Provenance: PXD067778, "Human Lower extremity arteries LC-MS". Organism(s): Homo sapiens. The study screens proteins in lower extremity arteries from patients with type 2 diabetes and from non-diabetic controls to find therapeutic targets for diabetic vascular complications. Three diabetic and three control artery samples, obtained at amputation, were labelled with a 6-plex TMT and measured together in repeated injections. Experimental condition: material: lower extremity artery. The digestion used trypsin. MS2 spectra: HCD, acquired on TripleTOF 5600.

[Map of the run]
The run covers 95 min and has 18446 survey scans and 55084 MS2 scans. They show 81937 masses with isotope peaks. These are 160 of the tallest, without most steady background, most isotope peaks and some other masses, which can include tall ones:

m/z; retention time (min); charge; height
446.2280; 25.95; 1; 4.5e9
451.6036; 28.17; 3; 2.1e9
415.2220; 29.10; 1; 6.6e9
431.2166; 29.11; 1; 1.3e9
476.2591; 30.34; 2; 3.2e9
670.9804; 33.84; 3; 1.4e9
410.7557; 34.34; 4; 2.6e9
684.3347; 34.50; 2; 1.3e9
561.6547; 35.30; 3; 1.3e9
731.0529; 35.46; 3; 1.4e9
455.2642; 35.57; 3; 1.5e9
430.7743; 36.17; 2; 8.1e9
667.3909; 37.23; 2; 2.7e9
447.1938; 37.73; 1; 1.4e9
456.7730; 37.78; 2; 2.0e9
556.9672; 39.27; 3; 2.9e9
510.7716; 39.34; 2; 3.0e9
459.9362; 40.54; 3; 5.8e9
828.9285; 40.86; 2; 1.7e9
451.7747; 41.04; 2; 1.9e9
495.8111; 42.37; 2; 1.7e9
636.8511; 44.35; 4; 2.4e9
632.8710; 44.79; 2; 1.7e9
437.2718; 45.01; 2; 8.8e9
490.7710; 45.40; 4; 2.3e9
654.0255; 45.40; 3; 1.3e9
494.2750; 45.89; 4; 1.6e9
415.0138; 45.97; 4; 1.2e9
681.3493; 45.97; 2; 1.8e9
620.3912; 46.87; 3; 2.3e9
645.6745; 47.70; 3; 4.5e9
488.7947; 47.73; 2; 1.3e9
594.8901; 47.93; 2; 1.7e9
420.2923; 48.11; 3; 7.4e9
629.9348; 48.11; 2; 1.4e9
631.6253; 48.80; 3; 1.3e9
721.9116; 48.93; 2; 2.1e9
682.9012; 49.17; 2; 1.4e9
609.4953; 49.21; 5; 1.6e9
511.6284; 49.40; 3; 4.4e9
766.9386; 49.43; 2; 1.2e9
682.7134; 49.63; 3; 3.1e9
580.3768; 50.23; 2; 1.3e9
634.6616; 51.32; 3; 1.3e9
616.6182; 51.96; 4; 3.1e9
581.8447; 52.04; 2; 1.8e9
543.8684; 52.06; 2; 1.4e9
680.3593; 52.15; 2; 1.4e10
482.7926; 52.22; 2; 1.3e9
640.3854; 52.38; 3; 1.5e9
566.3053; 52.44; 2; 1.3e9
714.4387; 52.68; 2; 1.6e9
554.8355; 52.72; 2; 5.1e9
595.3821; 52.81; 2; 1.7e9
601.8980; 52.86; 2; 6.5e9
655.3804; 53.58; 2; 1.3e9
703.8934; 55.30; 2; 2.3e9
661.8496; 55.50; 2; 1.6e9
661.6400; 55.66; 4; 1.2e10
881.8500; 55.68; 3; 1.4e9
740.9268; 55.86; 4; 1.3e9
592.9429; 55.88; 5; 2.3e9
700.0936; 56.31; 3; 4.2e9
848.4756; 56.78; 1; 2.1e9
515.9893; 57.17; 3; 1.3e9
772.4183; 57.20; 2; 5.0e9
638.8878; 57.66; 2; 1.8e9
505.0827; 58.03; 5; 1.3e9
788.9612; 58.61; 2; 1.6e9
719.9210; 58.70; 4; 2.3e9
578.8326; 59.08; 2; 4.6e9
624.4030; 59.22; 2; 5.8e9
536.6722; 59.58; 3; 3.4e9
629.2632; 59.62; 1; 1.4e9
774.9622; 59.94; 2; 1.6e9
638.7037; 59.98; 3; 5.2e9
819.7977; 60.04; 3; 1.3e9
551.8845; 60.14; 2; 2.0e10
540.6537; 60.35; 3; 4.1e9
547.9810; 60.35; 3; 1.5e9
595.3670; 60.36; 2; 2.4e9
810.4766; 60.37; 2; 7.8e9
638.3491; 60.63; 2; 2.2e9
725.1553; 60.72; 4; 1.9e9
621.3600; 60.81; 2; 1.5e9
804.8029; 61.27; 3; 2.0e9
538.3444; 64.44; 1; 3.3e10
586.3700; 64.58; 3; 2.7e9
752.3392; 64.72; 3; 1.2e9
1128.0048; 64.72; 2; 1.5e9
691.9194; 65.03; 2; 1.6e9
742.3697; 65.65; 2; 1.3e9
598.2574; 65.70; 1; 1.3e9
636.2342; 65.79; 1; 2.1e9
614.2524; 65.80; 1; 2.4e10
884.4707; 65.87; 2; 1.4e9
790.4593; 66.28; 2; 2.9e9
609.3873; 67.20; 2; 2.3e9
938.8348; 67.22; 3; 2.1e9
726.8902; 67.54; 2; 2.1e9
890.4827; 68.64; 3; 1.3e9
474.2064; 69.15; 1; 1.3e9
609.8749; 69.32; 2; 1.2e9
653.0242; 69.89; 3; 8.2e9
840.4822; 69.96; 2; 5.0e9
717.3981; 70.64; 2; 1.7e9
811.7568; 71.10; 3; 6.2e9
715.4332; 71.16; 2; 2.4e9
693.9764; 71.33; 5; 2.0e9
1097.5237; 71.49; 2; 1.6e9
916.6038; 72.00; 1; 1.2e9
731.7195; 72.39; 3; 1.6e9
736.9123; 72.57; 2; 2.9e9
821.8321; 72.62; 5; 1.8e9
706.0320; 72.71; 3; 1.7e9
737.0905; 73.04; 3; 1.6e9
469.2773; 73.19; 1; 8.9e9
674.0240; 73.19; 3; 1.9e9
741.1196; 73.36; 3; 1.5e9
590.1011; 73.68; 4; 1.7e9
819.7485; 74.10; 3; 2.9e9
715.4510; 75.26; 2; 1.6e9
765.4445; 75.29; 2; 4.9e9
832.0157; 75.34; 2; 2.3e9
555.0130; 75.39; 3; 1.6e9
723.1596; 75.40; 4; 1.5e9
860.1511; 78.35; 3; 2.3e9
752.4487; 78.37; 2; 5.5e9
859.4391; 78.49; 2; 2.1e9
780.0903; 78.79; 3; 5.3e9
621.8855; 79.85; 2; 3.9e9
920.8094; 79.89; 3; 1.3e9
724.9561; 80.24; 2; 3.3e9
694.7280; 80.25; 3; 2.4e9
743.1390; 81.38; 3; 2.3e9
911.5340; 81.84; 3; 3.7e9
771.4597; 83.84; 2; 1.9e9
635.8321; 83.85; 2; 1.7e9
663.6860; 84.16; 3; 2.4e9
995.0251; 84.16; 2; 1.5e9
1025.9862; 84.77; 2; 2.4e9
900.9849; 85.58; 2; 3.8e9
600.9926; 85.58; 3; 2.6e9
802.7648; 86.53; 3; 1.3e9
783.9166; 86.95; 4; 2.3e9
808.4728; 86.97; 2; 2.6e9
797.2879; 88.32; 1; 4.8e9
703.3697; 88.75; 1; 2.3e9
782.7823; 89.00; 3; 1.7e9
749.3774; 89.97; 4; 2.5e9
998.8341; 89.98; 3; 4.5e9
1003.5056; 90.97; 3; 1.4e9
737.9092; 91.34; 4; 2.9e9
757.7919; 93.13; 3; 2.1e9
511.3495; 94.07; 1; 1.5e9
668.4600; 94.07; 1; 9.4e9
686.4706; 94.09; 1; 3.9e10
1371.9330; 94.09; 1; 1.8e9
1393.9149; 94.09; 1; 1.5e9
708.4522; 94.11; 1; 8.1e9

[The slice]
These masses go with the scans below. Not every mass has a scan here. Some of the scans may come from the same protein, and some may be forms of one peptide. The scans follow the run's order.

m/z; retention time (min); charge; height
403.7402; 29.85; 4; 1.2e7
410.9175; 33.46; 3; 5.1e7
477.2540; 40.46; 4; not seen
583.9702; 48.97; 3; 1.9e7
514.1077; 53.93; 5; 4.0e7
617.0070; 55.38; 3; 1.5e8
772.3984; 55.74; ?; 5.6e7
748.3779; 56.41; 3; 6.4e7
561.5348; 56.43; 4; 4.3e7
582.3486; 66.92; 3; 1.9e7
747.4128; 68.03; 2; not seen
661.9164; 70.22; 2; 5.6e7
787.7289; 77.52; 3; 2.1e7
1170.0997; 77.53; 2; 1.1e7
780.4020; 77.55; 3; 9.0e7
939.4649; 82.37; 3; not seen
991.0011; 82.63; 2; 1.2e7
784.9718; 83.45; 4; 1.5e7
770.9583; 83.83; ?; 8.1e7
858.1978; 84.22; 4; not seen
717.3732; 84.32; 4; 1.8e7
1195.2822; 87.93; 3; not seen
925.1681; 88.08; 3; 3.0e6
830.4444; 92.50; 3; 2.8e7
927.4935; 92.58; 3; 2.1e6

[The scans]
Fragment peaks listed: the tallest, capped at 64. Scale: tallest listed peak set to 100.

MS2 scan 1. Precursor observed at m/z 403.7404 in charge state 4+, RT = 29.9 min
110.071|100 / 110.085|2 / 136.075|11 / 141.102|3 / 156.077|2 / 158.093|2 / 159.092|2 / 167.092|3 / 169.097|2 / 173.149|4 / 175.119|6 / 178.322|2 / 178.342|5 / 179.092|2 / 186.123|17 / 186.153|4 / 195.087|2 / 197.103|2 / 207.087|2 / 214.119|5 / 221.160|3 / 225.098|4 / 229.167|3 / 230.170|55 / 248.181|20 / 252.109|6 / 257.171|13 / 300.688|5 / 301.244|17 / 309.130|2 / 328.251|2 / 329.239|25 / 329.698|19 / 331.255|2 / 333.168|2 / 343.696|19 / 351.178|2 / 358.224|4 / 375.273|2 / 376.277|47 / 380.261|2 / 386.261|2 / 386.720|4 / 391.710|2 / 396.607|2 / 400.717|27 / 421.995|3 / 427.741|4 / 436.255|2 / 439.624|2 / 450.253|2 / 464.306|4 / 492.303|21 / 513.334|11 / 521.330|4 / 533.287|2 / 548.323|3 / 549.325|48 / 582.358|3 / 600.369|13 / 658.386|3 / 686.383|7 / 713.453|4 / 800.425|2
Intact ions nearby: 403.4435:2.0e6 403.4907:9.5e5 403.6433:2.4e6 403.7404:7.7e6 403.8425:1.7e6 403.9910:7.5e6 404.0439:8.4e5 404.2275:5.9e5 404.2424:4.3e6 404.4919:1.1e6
Interpreted peaks: [(110.07, "immonium H"), (136.08, "immonium Y"), (167.09, "internal-GH-CO"), (186.12, "internal-NV-CO"), (195.09, "internal-GH"), (197.10, "internal-SH-CO"), (207.09, "internal-SH-H2O"), (214.12, "internal-NV"), (225.10, "internal-SH"), (230.17, "intact tag"), (252.11, "internal-HN"), (257.17, "y2 2+"), (300.69, "y3 2+"), (301.24, "a1"), (309.13, "internal-GHN"), (329.24, "b1"), (343.70, "b4 2+"), (351.18, "internal-HNV"), (376.28, "y1"), (391.71, "b5-H2O 2+"), (400.72, "b5 2+"), (450.25, "b6 2+"), (464.31, "a2"), (492.30, "b2"), (513.33, "y2"), (521.33, "a3"), (549.33, "b3"), (582.36, "y3-H2O"), (600.37, "y3"), (658.39, "a4"), (686.38, "b4"), (713.45, "y4"), (800.43, "b5")]
Best hit: (+229.16)-VYGHNVISHK(+229.16) [99%]
From: Kelch-like protein 41 (KLHL41, O60662)

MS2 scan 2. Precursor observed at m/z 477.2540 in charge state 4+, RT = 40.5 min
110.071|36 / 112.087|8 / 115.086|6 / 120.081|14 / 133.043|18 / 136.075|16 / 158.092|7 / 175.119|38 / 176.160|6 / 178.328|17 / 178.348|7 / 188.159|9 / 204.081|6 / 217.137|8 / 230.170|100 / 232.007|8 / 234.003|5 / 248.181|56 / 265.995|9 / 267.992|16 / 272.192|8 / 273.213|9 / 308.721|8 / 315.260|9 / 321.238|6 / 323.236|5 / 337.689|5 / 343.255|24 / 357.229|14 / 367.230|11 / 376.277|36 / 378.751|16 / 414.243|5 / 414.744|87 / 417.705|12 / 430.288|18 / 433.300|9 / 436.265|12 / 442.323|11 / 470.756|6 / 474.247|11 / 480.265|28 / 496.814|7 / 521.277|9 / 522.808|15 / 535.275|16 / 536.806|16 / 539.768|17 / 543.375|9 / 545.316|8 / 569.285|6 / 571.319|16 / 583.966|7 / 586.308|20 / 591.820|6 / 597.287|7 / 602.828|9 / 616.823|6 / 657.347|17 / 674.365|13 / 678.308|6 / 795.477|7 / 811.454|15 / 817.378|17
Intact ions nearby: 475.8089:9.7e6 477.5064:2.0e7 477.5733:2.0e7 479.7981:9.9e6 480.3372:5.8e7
Interpreted peaks: [(112.09, "immonium R-NH3"), (133.04, "immonium C(cam)"), (158.09, "y1-NH3"), (175.12, "y1"), (230.17, "intact tag"), (315.26, "a1"), (337.69, "y6 2+"), (343.26, "b1"), (357.23, "b4 2+"), (414.74, "b5 2+"), (417.71, "y7 2+"), (442.32, "b2"), (474.25, "y8 2+"), (480.27, "b6 2+"), (536.81, "b7 2+"), (539.77, "y9 2+"), (586.31, "y5-NH3"), (597.29, "y10 2+"), (616.82, "b8 2+"), (657.35, "y6-NH3"), (674.37, "y6"), (811.45, "b5-NH3"), (817.38, "y7-NH3")]
Best hit: (+229.16)-IVRDDMLC(+57.02)AGNTRR [99%]
From: Tryptase beta-2 (TPSB2, P20231) (or a close relative)

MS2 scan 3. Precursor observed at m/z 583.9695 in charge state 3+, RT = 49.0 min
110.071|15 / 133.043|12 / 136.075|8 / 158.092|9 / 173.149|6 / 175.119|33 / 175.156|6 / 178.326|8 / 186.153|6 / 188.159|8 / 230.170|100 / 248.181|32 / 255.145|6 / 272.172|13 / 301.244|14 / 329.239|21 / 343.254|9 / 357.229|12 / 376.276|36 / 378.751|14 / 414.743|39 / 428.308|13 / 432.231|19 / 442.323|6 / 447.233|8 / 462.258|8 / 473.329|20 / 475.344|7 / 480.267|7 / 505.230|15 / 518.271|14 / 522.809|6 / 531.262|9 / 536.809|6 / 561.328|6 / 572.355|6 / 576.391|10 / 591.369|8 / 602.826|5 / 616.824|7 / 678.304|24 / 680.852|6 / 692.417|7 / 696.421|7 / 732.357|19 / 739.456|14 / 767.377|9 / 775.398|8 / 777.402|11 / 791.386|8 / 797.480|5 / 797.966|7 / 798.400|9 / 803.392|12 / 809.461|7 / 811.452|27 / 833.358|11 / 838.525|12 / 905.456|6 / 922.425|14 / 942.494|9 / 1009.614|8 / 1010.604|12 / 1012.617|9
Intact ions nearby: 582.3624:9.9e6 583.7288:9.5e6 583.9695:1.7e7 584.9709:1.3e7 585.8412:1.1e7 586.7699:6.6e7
Compared with scan 2, this peptide measures about 156.10 Da lighter. The peaks in common include that scan's b1, b2, b4 2+, b5 2+, b6 2+, b7 2+, b8 2+ and y1. Moved by the same mass: scan 2's y6 to 518.27 (y5 here).
Interpreted peaks: [(133.04, "immonium C(cam)"), (158.09, "y1-NH3"), (175.12, "y1"), (230.17, "intact tag"), (343.25, "b1"), (357.23, "b4 2+"), (414.74, "b5 2+"), (442.32, "b2"), (447.23, "y4"), (480.27, "b6 2+"), (518.27, "y5"), (536.81, "b7 2+"), (616.82, "b8 2+"), (678.30, "y6"), (680.85, "b10 2+"), (696.42, "b4-NH3"), (791.39, "y7"), (811.45, "b5-NH3"), (922.43, "y8"), (942.49, "b6-NH3")]
Best hit: (+229.16)-IVRDDMLC(+57.02)AGNTR [99%]
From: Tryptase beta-2 (TPSB2, P20231) (or a close relative)

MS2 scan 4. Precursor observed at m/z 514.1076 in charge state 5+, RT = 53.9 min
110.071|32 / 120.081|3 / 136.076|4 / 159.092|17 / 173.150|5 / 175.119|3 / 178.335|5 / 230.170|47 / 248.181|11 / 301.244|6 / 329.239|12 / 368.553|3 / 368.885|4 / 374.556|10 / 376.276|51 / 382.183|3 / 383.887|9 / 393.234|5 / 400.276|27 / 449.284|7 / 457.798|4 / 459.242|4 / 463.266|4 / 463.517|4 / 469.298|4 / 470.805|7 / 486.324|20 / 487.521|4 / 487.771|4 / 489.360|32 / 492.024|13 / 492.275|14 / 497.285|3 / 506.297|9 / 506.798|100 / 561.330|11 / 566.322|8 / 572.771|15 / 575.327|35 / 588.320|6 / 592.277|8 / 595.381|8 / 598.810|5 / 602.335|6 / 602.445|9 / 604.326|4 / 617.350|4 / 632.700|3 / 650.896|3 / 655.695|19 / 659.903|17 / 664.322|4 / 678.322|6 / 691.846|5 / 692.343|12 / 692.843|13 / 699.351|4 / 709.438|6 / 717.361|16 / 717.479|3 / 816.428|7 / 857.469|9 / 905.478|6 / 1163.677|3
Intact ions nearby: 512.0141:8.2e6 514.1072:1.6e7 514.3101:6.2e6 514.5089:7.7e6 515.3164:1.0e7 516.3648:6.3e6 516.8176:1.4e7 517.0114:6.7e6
Interpreted peaks: [(110.07, "immonium H"), (120.08, "immonium F"), (136.08, "immonium Y"), (230.17, "intact tag"), (376.28, "y1"), (383.89, "b5 3+"), (393.23, "b1"), (449.28, "b3 2+"), (489.36, "y2"), (506.80, "b4 2+"), (566.32, "b5-H2O 2+"), (575.33, "b5 2+"), (588.32, "internal-K(+229.16)DD"), (595.38, "y6 2+"), (602.34, "internal-EK(+229.16)D"), (602.45, "y3"), (617.35, "b9 3+"), (650.90, "y7-H2O 2+"), (655.70, "b10 3+"), (659.90, "y7 2+"), (709.44, "y8 2+"), (717.36, "internal-EK(+229.16)DD")]
Best hit: (+229.16)-YFK(+229.16)DHVEK(+229.16)DDIIK(+229.16) [99%]
From: Kelch-like protein 41 (KLHL41, O60662)

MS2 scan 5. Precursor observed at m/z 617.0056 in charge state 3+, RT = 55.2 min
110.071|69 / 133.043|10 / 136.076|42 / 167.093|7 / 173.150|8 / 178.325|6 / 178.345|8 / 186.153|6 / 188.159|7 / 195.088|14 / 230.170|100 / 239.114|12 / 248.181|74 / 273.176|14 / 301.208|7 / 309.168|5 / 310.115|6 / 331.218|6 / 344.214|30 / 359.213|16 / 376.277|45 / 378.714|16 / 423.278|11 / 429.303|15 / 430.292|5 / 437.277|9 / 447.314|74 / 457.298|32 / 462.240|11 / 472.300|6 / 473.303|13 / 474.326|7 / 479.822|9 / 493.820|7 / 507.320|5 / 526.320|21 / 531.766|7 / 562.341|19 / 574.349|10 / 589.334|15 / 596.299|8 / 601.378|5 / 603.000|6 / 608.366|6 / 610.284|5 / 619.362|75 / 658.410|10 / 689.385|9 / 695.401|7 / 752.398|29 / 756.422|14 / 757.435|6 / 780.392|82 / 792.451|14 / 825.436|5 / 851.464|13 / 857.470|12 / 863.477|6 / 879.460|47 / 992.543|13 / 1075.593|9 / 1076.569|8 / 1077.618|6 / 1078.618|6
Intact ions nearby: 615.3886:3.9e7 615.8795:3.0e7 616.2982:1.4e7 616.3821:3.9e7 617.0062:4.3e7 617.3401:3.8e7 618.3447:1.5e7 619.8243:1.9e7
Interpreted peaks: [(110.07, "immonium H"), (133.04, "immonium C(cam)"), (136.08, "immonium Y"), (167.09, "internal-HG-CO"), (195.09, "internal-HG"), (230.17, "intact tag"), (239.11, "internal-TH"), (310.12, "internal-HGD"), (344.21, "b1"), (376.28, "y1"), (378.71, "y5 2+"), (429.30, "a2"), (430.29, "y2-NH3"), (447.31, "y2"), (457.30, "b2"), (562.34, "y3"), (589.33, "a3"), (619.36, "y4"), (752.40, "a4"), (756.42, "y5"), (780.39, "b4"), (851.46, "a5"), (857.47, "y6"), (879.46, "b5"), (992.54, "b6"), (1076.57, "b7-NH3")]
Best hit: (+229.16)-NIC(+57.02)YVITHGDAK(+229.16) [99%]
From: Myosin regulatory light chain 11 (MYL11, Q96A32)

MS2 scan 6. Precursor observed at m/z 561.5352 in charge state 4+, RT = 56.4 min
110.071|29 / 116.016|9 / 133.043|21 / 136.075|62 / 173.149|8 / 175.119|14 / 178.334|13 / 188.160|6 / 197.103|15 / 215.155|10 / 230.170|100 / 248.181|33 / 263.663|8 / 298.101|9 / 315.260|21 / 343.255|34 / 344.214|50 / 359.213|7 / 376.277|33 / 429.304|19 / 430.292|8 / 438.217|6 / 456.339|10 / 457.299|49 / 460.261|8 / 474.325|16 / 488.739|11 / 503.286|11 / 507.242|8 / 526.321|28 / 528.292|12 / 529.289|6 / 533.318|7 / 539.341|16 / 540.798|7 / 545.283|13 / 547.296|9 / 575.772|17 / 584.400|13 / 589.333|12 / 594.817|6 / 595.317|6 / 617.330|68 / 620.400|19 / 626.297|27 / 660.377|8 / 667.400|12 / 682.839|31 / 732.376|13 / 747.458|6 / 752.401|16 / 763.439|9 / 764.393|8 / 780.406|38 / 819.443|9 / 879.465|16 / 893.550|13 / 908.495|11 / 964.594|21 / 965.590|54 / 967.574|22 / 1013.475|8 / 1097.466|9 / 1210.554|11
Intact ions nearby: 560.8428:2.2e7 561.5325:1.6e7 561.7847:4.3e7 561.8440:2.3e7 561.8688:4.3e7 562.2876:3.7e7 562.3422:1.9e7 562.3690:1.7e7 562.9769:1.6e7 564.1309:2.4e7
Compared with scan 5, this peptide measures about 394.12 Da heavier. Shared peaks include that scan's b1, b2 and b5. Shifted by that mass, divided by the ion's charge: that scan's y4 to 1013.48 (y7 here), y5 2+ to 575.77 (y8 2+ here).
Interpreted peaks: [(110.07, "immonium H"), (133.04, "immonium C(cam)"), (136.08, "immonium Y"), (230.17, "intact tag"), (298.10, "y2"), (344.21, "b1"), (429.30, "a2"), (457.30, "b2"), (507.24, "y7 2+"), (575.77, "y8 2+"), (589.33, "a3"), (617.33, "b3"), (626.30, "y9 2+"), (682.84, "y10 2+"), (732.38, "y11 2+"), (879.47, "b5"), (1013.48, "y7")]
Best hit: (+229.16)-NIC(+57.02)YVITHGDAK(+229.16)DQE with a sodium ion in place of a proton (+21.982 Da); the site is not settled [90%]
From: Myosin regulatory light chain 11 (MYL11, Q96A32)

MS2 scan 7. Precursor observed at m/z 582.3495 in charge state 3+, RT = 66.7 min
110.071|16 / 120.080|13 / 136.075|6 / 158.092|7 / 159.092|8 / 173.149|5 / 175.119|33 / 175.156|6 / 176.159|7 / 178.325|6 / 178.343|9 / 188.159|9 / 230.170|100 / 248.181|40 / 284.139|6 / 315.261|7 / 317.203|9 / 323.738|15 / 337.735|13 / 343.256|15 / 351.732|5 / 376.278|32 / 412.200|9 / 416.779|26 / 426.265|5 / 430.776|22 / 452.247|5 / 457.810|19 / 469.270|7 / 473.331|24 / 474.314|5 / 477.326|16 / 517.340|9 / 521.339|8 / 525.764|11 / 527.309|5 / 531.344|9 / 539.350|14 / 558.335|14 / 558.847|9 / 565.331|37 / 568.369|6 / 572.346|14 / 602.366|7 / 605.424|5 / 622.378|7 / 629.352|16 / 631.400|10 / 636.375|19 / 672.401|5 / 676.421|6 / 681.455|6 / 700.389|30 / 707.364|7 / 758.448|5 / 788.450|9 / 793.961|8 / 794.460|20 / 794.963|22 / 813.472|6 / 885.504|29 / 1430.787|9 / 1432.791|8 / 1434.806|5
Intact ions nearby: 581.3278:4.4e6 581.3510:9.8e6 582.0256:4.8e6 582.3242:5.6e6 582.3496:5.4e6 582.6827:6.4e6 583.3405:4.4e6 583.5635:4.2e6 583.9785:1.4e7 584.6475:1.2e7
Interpreted peaks: [(158.09, "y1-NH3"), (159.09, "immonium W"), (175.12, "y1"), (230.17, "intact tag"), (317.20, "b1"), (337.74, "b2 2+"), (430.78, "b3 2+"), (474.31, "y4"), (572.35, "b5 2+"), (602.37, "y5"), (636.38, "b6 2+"), (788.45, "y6"), (885.50, "y7")]
Best hit: (+229.16)-SK(+229.16)WPWQVSLR [99%]
From: Tryptase beta-2 (TPSB2, P20231) (or a close relative)

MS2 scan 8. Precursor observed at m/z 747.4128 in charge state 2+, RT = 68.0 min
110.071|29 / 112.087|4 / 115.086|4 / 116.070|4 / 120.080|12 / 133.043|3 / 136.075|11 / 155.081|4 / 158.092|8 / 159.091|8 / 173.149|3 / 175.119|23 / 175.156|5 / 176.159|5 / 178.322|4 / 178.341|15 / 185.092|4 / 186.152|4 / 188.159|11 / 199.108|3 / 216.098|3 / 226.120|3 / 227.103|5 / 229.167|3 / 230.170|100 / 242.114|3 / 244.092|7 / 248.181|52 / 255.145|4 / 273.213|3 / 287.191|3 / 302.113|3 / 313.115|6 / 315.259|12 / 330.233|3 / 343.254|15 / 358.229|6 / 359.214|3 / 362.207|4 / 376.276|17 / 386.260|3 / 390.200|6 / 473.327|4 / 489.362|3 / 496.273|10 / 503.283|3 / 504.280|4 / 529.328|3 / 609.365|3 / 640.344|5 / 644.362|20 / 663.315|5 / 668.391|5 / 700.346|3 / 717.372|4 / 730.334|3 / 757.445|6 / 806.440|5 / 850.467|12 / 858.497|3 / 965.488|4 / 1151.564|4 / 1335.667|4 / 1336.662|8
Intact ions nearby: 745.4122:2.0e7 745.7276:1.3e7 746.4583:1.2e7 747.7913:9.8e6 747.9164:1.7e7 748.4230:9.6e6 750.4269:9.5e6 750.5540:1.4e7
Interpreted peaks: [(112.09, "immonium R-NH3"), (158.09, "y1-NH3"), (159.09, "immonium W"), (175.12, "y1"), (230.17, "intact tag"), (315.26, "a1"), (343.25, "b1"), (529.33, "b2"), (644.36, "b3"), (757.45, "b4"), (850.47, "y8"), (858.50, "b5"), (965.49, "y9"), (1151.56, "y10")]
Best hit: (+229.16)-LWDLTTGTTTR [99%]
From: Small ribosomal subunit protein RACK1 (RACK1, P63244)

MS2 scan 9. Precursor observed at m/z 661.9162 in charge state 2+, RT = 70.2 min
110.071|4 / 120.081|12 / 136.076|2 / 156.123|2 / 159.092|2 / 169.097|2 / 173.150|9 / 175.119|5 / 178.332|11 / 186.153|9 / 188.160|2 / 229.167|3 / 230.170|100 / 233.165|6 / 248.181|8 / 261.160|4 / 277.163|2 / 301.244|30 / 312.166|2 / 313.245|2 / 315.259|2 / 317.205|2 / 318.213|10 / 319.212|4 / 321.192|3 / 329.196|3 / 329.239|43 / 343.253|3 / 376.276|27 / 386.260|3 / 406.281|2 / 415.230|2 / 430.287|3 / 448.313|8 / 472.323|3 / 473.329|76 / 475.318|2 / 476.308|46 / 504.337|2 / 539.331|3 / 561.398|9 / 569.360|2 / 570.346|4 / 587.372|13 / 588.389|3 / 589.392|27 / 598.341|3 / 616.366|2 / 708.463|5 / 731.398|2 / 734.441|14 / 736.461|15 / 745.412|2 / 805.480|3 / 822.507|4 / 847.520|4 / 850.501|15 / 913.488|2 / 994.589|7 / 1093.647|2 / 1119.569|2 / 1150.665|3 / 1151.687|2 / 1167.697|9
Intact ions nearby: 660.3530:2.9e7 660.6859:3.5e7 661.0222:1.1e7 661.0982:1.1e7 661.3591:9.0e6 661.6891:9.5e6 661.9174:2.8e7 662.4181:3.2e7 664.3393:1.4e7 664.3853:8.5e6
Interpreted peaks: [(120.08, "immonium F"), (230.17, "intact tag"), (233.17, "internal-FI-CO"), (261.16, "internal-FI"), (301.24, "a1"), (329.24, "b1"), (376.28, "y1"), (448.31, "a2"), (473.33, "y2"), (476.31, "b2"), (561.40, "a3"), (569.36, "y3-H2O"), (570.35, "y3-NH3"), (587.37, "y3"), (589.39, "b3"), (708.46, "a4"), (734.44, "y4"), (736.46, "b4"), (822.51, "a5"), (847.52, "y5"), (850.50, "b5"), (994.59, "y6")]
Best hit: (+229.16)-VFIFNPK(+229.16) [99%]
From: Kelch-like protein 41 (KLHL41, O60662)

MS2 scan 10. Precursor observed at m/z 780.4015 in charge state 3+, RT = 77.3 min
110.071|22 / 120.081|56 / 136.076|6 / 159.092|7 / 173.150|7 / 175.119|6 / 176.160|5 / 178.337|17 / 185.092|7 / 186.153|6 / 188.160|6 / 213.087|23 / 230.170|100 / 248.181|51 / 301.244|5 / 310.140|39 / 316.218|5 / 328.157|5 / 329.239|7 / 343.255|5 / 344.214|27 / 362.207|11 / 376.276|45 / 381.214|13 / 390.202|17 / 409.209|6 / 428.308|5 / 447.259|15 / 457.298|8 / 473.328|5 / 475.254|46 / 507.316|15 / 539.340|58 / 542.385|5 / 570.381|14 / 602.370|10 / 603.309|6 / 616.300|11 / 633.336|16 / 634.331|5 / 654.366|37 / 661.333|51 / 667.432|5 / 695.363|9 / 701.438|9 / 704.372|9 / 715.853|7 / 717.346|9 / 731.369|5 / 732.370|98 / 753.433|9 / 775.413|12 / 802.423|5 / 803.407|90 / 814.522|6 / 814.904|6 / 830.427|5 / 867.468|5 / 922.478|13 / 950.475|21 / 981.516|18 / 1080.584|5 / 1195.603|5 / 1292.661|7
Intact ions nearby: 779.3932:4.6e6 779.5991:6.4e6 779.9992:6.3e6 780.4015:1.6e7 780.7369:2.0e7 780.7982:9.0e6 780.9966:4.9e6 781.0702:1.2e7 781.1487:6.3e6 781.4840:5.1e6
Interpreted peaks: [(120.08, "immonium F"), (136.08, "immonium Y"), (159.09, "immonium W"), (185.09, "internal-PD-CO"), (213.09, "internal-PD"), (230.17, "intact tag"), (310.14, "internal-PPD"), (316.22, "a1"), (344.21, "b1"), (376.28, "y1"), (409.21, "internal-PPDV"), (447.26, "a2"), (475.25, "b2"), (539.34, "y2"), (633.34, "a3"), (654.37, "y3"), (661.33, "b3"), (695.36, "y11 2+"), (704.37, "a4"), (732.37, "b4"), (753.43, "y4"), (775.41, "a5"), (803.41, "b5"), (867.47, "y5"), (922.48, "a6"), (950.48, "b6"), (981.52, "y7"), (1080.58, "y8"), (1195.60, "y9"), (1292.66, "y10")]
Best hit: (+229.16)-NMWAAFPPDVGGNVDYK(+229.16) [99%]
From: Myosin regulatory light chain 11 (MYL11, Q96A32)

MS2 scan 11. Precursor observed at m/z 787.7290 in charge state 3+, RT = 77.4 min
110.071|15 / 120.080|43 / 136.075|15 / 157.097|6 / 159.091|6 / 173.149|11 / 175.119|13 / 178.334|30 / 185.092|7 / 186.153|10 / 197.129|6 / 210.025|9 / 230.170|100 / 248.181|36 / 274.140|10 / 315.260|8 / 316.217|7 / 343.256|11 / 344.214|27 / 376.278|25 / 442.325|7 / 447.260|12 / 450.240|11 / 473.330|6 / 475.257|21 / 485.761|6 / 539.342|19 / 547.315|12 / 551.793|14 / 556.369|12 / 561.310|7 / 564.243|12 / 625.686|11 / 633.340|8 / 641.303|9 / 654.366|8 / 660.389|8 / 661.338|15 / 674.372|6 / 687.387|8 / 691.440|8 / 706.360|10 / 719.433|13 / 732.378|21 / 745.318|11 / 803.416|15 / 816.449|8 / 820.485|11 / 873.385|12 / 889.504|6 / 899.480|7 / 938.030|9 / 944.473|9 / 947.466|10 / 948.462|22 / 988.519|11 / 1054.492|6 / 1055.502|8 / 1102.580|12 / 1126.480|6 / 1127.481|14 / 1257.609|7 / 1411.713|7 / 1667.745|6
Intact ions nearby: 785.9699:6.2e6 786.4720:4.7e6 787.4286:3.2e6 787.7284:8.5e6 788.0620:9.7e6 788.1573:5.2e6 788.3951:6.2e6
Interpreted peaks: none
Best hit: not identified

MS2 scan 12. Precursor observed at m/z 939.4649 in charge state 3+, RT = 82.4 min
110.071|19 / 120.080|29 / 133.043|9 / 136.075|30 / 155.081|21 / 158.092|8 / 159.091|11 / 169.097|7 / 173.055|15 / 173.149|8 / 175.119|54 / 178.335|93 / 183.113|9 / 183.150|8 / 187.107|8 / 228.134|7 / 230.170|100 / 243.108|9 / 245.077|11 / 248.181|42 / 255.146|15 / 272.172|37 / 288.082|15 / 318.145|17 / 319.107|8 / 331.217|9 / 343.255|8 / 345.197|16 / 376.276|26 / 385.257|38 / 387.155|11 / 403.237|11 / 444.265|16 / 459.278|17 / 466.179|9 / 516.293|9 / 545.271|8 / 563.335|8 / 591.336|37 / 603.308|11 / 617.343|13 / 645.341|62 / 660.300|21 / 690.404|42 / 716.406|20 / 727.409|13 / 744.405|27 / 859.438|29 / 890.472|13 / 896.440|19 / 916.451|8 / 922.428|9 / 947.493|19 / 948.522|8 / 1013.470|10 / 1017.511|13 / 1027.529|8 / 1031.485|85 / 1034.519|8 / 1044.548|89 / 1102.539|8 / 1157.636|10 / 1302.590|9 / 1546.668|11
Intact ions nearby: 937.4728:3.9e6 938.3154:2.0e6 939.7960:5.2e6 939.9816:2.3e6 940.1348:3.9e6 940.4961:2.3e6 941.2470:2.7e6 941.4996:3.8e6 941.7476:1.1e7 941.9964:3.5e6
Interpreted peaks: [(136.08, "immonium Y"), (155.08, "internal-PG"), (158.09, "y1-NH3"), (173.06, "internal-N(+0.98)G"), (175.12, "y1"), (228.13, "internal-LN"), (230.17, "intact tag"), (245.08, "internal-DE"), (255.15, "y2-NH3"), (272.17, "y2"), (288.08, "internal-N(+0.98)GD"), (318.15, "internal-PGY"), (331.22, "b1"), (385.26, "y3"), (459.28, "b3"), (516.29, "b4"), (545.27, "internal-PGYLN"), (617.34, "a5"), (645.34, "b5"), (660.30, "internal-PGYLND"), (727.41, "y6"), (744.41, "b6"), (859.44, "b7"), (890.47, "y7"), (916.45, "b8"), (947.49, "y8"), (1013.47, "b9-H2O"), (1027.53, "y9-NH3"), (1031.49, "b9"), (1044.55, "y9"), (1157.64, "y10"), (1302.59, "b12"), (1546.67, "b14")]
Best hit: (+229.16)-TGAGEVN(+0.98)GDVGDEDLLPGYLNDIPR [99%]
From: Kelch-like protein 41 (KLHL41, O60662)

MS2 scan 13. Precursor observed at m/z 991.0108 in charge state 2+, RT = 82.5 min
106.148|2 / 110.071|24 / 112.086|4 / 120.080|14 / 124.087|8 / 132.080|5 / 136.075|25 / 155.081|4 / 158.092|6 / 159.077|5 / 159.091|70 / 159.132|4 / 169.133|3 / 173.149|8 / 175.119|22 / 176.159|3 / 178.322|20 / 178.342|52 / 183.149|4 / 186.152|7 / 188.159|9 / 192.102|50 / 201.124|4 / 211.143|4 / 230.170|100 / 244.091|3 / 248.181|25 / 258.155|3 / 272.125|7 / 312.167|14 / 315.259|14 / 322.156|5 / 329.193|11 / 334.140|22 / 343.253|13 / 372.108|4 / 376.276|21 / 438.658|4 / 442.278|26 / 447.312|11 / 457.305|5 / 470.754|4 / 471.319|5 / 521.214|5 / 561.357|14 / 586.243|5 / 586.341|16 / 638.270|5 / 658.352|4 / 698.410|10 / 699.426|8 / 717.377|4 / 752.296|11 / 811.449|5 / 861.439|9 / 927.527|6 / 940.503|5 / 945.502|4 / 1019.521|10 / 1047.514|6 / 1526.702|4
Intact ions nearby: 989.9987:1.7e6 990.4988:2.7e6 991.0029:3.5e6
Interpreted peaks: [(112.09, "immonium R-NH3"), (136.08, "immonium Y"), (158.09, "y1-NH3"), (159.09, "immonium W"), (175.12, "y1"), (230.17, "intact tag"), (312.17, "y3-NH3"), (315.26, "a1"), (329.19, "y3"), (343.25, "b1"), (442.28, "y4"), (471.32, "b2"), (586.34, "b3"), (658.35, "y6"), (717.38, "b4"), (861.44, "b6"), (1019.52, "a7"), (1047.51, "b7")]
Best hit: (+229.16)-IQDMSGWYLTDLPGR [99%]
From: Laminin subunit alpha-2 (LAMA2, P24043)

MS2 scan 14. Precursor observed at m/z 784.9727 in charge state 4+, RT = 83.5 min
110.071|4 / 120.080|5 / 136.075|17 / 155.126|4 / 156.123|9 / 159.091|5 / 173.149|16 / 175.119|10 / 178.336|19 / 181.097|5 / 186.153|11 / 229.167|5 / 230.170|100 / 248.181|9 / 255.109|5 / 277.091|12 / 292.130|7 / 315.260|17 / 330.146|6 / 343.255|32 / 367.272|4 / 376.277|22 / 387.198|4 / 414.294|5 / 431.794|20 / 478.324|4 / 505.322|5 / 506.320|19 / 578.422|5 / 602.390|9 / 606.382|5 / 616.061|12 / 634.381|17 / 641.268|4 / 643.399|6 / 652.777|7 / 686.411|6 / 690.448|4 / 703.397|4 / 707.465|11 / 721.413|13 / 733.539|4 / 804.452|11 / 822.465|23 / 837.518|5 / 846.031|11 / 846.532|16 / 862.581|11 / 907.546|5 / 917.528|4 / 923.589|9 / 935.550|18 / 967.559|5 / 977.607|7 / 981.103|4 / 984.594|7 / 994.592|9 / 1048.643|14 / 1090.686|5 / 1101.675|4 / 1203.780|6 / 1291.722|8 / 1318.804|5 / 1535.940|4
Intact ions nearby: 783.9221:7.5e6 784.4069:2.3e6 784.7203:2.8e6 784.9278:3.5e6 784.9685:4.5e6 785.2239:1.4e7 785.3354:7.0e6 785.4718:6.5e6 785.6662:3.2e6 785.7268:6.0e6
Interpreted peaks: [(136.08, "immonium Y"), (230.17, "intact tag"), (292.13, "internal-YQ"), (315.26, "a1"), (343.26, "b1"), (367.27, "y2 2+"), (376.28, "y1"), (431.79, "y3 2+"), (478.32, "a2"), (506.32, "b2"), (602.39, "y6 2+"), (606.38, "a3"), (616.06, "y10 3+"), (634.38, "b3"), (643.40, "internal-DGLK(+229.16)"), (703.40, "b4-H2O"), (721.41, "b4"), (733.54, "y2"), (804.45, "b5-H2O"), (822.47, "b5"), (862.58, "y3"), (907.55, "a6"), (917.53, "b6-H2O"), (923.59, "y10 2+"), (935.55, "b6"), (967.56, "b13 2+"), (977.61, "y4"), (981.10, "y11 2+"), (1090.69, "y5"), (1101.68, "y13 2+"), (1203.78, "y6"), (1291.72, "b9"), (1318.80, "y7")]
Best hit: (+229.16)-LYQSTLLQDGLK(+229.16)DLLDEK(+229.16)K(+229.16) [99%]
From: Kelch-like protein 41 (KLHL41, O60662)

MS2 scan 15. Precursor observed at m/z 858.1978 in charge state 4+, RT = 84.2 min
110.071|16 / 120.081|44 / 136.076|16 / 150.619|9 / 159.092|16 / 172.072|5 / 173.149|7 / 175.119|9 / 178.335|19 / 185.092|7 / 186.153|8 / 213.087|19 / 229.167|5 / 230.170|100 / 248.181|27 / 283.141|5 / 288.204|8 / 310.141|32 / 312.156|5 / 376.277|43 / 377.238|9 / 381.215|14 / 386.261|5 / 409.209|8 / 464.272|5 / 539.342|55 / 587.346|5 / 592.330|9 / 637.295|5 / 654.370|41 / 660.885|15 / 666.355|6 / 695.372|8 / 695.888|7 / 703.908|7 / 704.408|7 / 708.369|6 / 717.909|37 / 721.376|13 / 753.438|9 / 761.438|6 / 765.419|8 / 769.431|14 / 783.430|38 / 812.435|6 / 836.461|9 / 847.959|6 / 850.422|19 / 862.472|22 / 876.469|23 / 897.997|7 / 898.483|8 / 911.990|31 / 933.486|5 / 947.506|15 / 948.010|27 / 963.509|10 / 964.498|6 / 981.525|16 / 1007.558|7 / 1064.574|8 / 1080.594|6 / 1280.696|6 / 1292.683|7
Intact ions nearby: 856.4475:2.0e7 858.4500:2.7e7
Against scan 10, the neutral mass is about 1090.58 Da heavier. The peaks in common include that scan's y1, y2, y3, y4, y7, y8, y10 and y11 2+.
Interpreted peaks: [(120.08, "immonium F"), (136.08, "immonium Y"), (159.09, "immonium W"), (172.07, "internal-GN"), (185.09, "internal-PD-CO"), (213.09, "internal-PD"), (230.17, "intact tag"), (310.14, "internal-PPD"), (312.16, "internal-PDV"), (376.28, "y1"), (377.24, "b1"), (409.21, "internal-PPDV"), (464.27, "b2"), (539.34, "y2"), (592.33, "b3"), (654.37, "y3"), (660.89, "b7 2+"), (695.37, "y11 2+"), (717.91, "b8 2+"), (721.38, "b4"), (753.44, "y4"), (783.43, "b9 2+"), (850.42, "b5"), (876.47, "b10 2+"), (911.99, "b11 2+"), (947.51, "b12 2+"), (948.01, "b12 2+ iso1"), (963.51, "b6"), (964.50, "y7-NH3"), (981.53, "y7"), (1080.59, "y8"), (1292.68, "y10")]
Best hit: (+229.16)-FSQEEIK(+229.16)NMWAAFPPDVGGNVDYK(+229.16) [99%]
From: Myosin regulatory light chain 11 (MYL11, Q96A32)

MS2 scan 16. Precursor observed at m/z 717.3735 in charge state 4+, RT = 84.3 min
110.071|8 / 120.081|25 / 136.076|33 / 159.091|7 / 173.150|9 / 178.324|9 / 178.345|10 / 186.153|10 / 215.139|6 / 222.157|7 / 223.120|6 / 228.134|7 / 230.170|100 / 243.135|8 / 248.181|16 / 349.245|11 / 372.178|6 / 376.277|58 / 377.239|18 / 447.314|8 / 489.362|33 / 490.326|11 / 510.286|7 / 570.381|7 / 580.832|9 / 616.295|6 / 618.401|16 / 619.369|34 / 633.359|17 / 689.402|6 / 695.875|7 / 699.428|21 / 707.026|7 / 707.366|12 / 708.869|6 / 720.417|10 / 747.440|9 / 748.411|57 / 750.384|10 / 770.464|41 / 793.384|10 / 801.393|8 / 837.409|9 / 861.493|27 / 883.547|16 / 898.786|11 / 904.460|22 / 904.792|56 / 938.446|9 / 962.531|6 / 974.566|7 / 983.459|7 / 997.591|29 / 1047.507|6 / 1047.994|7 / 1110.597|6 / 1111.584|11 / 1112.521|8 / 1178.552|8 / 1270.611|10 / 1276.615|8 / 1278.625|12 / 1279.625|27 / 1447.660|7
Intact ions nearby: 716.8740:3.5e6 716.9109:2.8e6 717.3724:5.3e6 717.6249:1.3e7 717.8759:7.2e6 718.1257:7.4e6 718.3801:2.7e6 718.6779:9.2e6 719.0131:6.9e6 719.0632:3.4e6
Interpreted peaks: [(120.08, "immonium F"), (230.17, "intact tag"), (349.25, "a1"), (372.18, "internal-LEE"), (376.28, "y1"), (377.24, "b1"), (489.36, "y2"), (490.33, "b2"), (618.40, "y3"), (619.37, "b3"), (633.36, "y8 2+"), (707.03, "y15 3+"), (707.37, "y15 3+ iso1"), (720.42, "a4"), (747.44, "y4"), (748.41, "b4"), (861.49, "b5"), (938.45, "y13-NH3 2+"), (962.53, "y6"), (974.57, "b6")]
Best hit: (+229.16)-FLEELLTTQC(+57.02)DRFSQEEIK(+229.16), carrying a sodium ion in place of a proton (+21.982 Da) at an undetermined site [90%]
From: Myosin regulatory light chain 11 (MYL11, Q96A32)

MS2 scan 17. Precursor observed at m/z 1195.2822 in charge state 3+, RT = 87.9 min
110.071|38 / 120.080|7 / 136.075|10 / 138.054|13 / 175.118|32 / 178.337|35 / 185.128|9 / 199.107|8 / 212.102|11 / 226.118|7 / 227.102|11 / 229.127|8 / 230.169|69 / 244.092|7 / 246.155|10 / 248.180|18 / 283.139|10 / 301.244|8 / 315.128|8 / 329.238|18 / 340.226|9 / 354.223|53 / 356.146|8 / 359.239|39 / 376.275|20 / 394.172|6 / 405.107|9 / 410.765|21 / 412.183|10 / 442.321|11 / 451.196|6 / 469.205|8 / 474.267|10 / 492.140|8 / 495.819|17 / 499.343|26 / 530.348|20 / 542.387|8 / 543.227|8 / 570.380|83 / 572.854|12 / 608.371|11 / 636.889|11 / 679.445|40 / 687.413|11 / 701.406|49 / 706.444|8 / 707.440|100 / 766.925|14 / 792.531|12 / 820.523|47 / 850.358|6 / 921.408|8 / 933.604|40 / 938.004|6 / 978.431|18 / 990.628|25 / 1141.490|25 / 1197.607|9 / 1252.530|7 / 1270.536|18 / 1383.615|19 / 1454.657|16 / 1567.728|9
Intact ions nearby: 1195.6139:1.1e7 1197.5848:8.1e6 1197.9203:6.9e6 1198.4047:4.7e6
Interpreted peaks: [(110.07, "immonium H"), (136.08, "immonium Y"), (175.12, "y1"), (185.13, "internal-AL"), (212.10, "internal-GPG"), (226.12, "internal-PGA"), (229.13, "y2-NH3"), (230.17, "intact tag"), (244.09, "internal-NE"), (246.16, "y2"), (283.14, "internal-GPGA"), (301.24, "a1"), (315.13, "internal-NEA"), (329.24, "b1"), (354.22, "b5 2+"), (359.24, "y3"), (405.11, "internal-C(+57.02)ED"), (410.77, "b6 2+"), (412.18, "internal-PGAGE"), (442.32, "b2"), (474.27, "y4"), (492.14, "internal-SC(+57.02)ED"), (495.82, "b8 2+"), (499.34, "b3"), (542.39, "a4"), (570.38, "b4"), (572.85, "b10 2+"), (608.37, "b11 2+"), (636.89, "b12 2+"), (679.45, "a5"), (701.41, "b13 2+"), (707.44, "b5"), (766.93, "b14 2+"), (792.53, "a6"), (820.52, "b6"), (921.41, "y8"), (933.60, "b7"), (938.00, "b17 2+"), (978.43, "y9"), (990.63, "b8"), (1141.49, "y10"), (1252.53, "y11-H2O"), (1270.54, "y11"), (1383.62, "y12"), (1454.66, "y13"), (1567.73, "y14")]
Best hit: (+229.16)-VLGAHILGPGAGEMVNEAALALEYGASC(+57.02)EDIAR [90%]
From: Dihydrolipoyl dehydrogenase, mitochondrial (DLD, P09622)

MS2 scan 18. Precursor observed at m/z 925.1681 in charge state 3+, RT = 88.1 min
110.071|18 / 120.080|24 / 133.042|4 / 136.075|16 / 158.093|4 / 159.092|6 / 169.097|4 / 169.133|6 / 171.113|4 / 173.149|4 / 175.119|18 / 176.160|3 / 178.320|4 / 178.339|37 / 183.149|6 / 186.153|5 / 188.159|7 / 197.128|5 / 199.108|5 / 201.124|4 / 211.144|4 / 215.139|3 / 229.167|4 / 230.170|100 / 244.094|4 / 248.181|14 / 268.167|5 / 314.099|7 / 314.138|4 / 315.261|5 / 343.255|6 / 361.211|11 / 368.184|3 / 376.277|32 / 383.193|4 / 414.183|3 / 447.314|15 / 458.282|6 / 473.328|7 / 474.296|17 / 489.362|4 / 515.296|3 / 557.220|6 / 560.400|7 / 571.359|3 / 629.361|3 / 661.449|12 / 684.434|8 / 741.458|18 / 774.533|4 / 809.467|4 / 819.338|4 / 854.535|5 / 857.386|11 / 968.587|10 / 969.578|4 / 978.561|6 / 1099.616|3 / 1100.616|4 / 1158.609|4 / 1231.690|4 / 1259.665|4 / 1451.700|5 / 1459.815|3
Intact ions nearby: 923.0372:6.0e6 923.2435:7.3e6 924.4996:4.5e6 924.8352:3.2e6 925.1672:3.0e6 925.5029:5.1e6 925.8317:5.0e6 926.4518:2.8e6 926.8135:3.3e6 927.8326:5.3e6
Interpreted peaks: [(133.04, "immonium C(cam)"), (230.17, "intact tag"), (268.17, "internal-PIG"), (314.14, "internal-PTD"), (361.21, "b1"), (376.28, "y1"), (447.31, "y2"), (474.30, "b2"), (557.22, "internal-PTDQD"), (560.40, "y3"), (661.45, "y4"), (684.43, "b4"), (741.46, "b5"), (774.53, "y5"), (854.54, "b6"), (968.59, "b7"), (1099.62, "b8"), (1100.62, "b8 iso1"), (1259.67, "b9")]
Best hit: (+229.16)-MLPIGLNMC(+57.02)APTDQDLITLAK(+229.16) [90%]
From: Ryanodine receptor 1 (RYR1, P21817)

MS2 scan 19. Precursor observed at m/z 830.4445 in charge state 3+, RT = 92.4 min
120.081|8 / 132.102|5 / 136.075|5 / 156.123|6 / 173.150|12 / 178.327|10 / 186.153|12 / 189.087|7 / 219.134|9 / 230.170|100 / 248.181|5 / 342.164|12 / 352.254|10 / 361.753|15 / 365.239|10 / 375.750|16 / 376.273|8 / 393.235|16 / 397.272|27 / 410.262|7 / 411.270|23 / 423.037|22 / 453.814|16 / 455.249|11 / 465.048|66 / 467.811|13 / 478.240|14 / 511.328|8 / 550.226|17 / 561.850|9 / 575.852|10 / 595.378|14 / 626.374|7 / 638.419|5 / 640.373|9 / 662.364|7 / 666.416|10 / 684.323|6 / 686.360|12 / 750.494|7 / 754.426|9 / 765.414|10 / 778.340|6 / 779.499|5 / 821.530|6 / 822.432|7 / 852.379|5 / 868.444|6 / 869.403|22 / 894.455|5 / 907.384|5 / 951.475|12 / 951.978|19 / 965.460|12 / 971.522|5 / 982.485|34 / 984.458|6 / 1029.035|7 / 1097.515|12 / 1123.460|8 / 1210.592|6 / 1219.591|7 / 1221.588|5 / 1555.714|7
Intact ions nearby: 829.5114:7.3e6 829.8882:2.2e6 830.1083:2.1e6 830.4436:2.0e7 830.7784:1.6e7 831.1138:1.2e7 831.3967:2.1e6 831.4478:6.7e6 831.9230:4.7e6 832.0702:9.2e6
Interpreted peaks: none
Best hit: no peptide assigned

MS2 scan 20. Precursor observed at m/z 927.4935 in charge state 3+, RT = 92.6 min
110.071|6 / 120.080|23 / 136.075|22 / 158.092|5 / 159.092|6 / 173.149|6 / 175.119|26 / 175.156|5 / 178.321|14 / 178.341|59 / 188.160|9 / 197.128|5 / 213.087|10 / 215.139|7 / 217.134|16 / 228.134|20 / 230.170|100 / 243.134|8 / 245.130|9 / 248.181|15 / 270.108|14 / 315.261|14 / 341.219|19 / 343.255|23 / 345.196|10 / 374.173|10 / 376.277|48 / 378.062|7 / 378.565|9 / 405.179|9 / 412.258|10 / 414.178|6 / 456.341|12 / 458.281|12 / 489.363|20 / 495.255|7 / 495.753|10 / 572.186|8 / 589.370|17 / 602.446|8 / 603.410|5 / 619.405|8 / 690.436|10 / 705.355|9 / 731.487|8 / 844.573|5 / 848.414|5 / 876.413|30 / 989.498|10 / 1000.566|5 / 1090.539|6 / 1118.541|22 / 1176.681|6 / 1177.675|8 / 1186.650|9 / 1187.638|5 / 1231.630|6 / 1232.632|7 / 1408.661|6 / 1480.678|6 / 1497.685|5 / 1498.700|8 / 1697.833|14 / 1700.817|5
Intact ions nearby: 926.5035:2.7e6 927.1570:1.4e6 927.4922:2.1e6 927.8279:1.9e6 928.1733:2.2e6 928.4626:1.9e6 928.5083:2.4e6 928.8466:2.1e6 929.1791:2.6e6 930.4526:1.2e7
Interpreted peaks: [(120.08, "immonium F"), (230.17, "intact tag"), (315.26, "a1"), (343.26, "b1"), (374.17, "internal-PFE"), (376.28, "y1"), (458.28, "b2"), (489.36, "y2"), (603.41, "y3"), (690.44, "y4"), (705.36, "b4"), (848.41, "a6"), (876.41, "b6"), (989.50, "b7"), (1090.54, "a8"), (1118.54, "b8"), (1176.68, "y8"), (1177.68, "y8 iso1"), (1231.63, "b9"), (1232.63, "b9 iso1")]
Best hit: (+229.16)-LDC(+57.02)SGNLELMELPFELSNLK(+229.16) [99%]
From: Leucine-rich repeat-containing protein 2 (LRRC2, Q9BYS8)

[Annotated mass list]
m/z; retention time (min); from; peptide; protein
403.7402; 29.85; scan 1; (+229.16)-VYGHNVISHK(+229.16); KLHL41
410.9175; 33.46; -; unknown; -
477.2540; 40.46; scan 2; (+229.16)-IVRDDMLC(+57.02)AGNTRR; TPSB2 (or a close relative)
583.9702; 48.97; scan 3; (+229.16)-IVRDDMLC(+57.02)AGNTR; TPSB2 (or a close relative)
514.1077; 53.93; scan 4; (+229.16)-YFK(+229.16)DHVEK(+229.16)DDIIK(+229.16); KLHL41
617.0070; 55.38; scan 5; (+229.16)-NIC(+57.02)YVITHGDAK(+229.16); MYL11
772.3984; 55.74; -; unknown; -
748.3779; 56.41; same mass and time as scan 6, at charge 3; (+229.16)-NIC(+57.02)YVITHGDAK(+229.16)DQE + a sodium ion in place of a proton (+21.982 Da) (site open); MYL11
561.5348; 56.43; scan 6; (+229.16)-NIC(+57.02)YVITHGDAK(+229.16)DQE + a sodium ion in place of a proton (+21.982 Da) (site open); MYL11
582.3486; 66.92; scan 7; (+229.16)-SK(+229.16)WPWQVSLR; TPSB2 (or a close relative)
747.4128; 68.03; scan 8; (+229.16)-LWDLTTGTTTR; RACK1
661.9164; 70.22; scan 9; (+229.16)-VFIFNPK(+229.16); KLHL41
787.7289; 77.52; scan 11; unknown; -
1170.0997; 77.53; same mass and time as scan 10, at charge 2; (+229.16)-NMWAAFPPDVGGNVDYK(+229.16); MYL11
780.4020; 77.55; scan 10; (+229.16)-NMWAAFPPDVGGNVDYK(+229.16); MYL11
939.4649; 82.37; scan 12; (+229.16)-TGAGEVN(+0.98)GDVGDEDLLPGYLNDIPR; KLHL41
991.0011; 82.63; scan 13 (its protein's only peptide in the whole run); (+229.16)-IQDMSGWYLTDLPGR; LAMA2 (rests on one peptide)
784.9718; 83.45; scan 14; (+229.16)-LYQSTLLQDGLK(+229.16)DLLDEK(+229.16)K(+229.16); KLHL41
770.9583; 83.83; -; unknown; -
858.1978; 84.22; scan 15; (+229.16)-FSQEEIK(+229.16)NMWAAFPPDVGGNVDYK(+229.16); MYL11
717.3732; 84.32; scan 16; (+229.16)-FLEELLTTQC(+57.02)DRFSQEEIK(+229.16) and a sodium ion in place of a proton (+21.982 Da), position not fixed by the fragments; MYL11
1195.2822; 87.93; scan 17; (+229.16)-VLGAHILGPGAGEMVNEAALALEYGASC(+57.02)EDIAR; DLD
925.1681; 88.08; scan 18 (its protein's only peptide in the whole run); (+229.16)-MLPIGLNMC(+57.02)APTDQDLITLAK(+229.16); RYR1 (rests on one peptide)
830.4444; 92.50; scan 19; unknown; -
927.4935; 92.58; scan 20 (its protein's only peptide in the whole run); (+229.16)-LDC(+57.02)SGNLELMELPFELSNLK(+229.16); LRRC2 (rests on one peptide)

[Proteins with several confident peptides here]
- Scans 1, 4, 9, 12 and 14: 5 peptides of Kelch-like protein 41 (KLHL41, O60662). These scans cover residues 13-31, 231-243, 273-297, 437-446 and 465-471 of its 606 residues.
- Scans 2, 3 and 7: 3 peptides of Tryptase beta-2 (TPSB2, P20231). These scans cover residues 40-49 and 204-217 of its 275 residues. Each could also come from a close relative.
- Scans 5, 6, 10, 15 and 16: 5 peptides of Myosin regulatory light chain 11 (MYL11, Q96A32). These scans cover residues 119-169 of its 169 residues.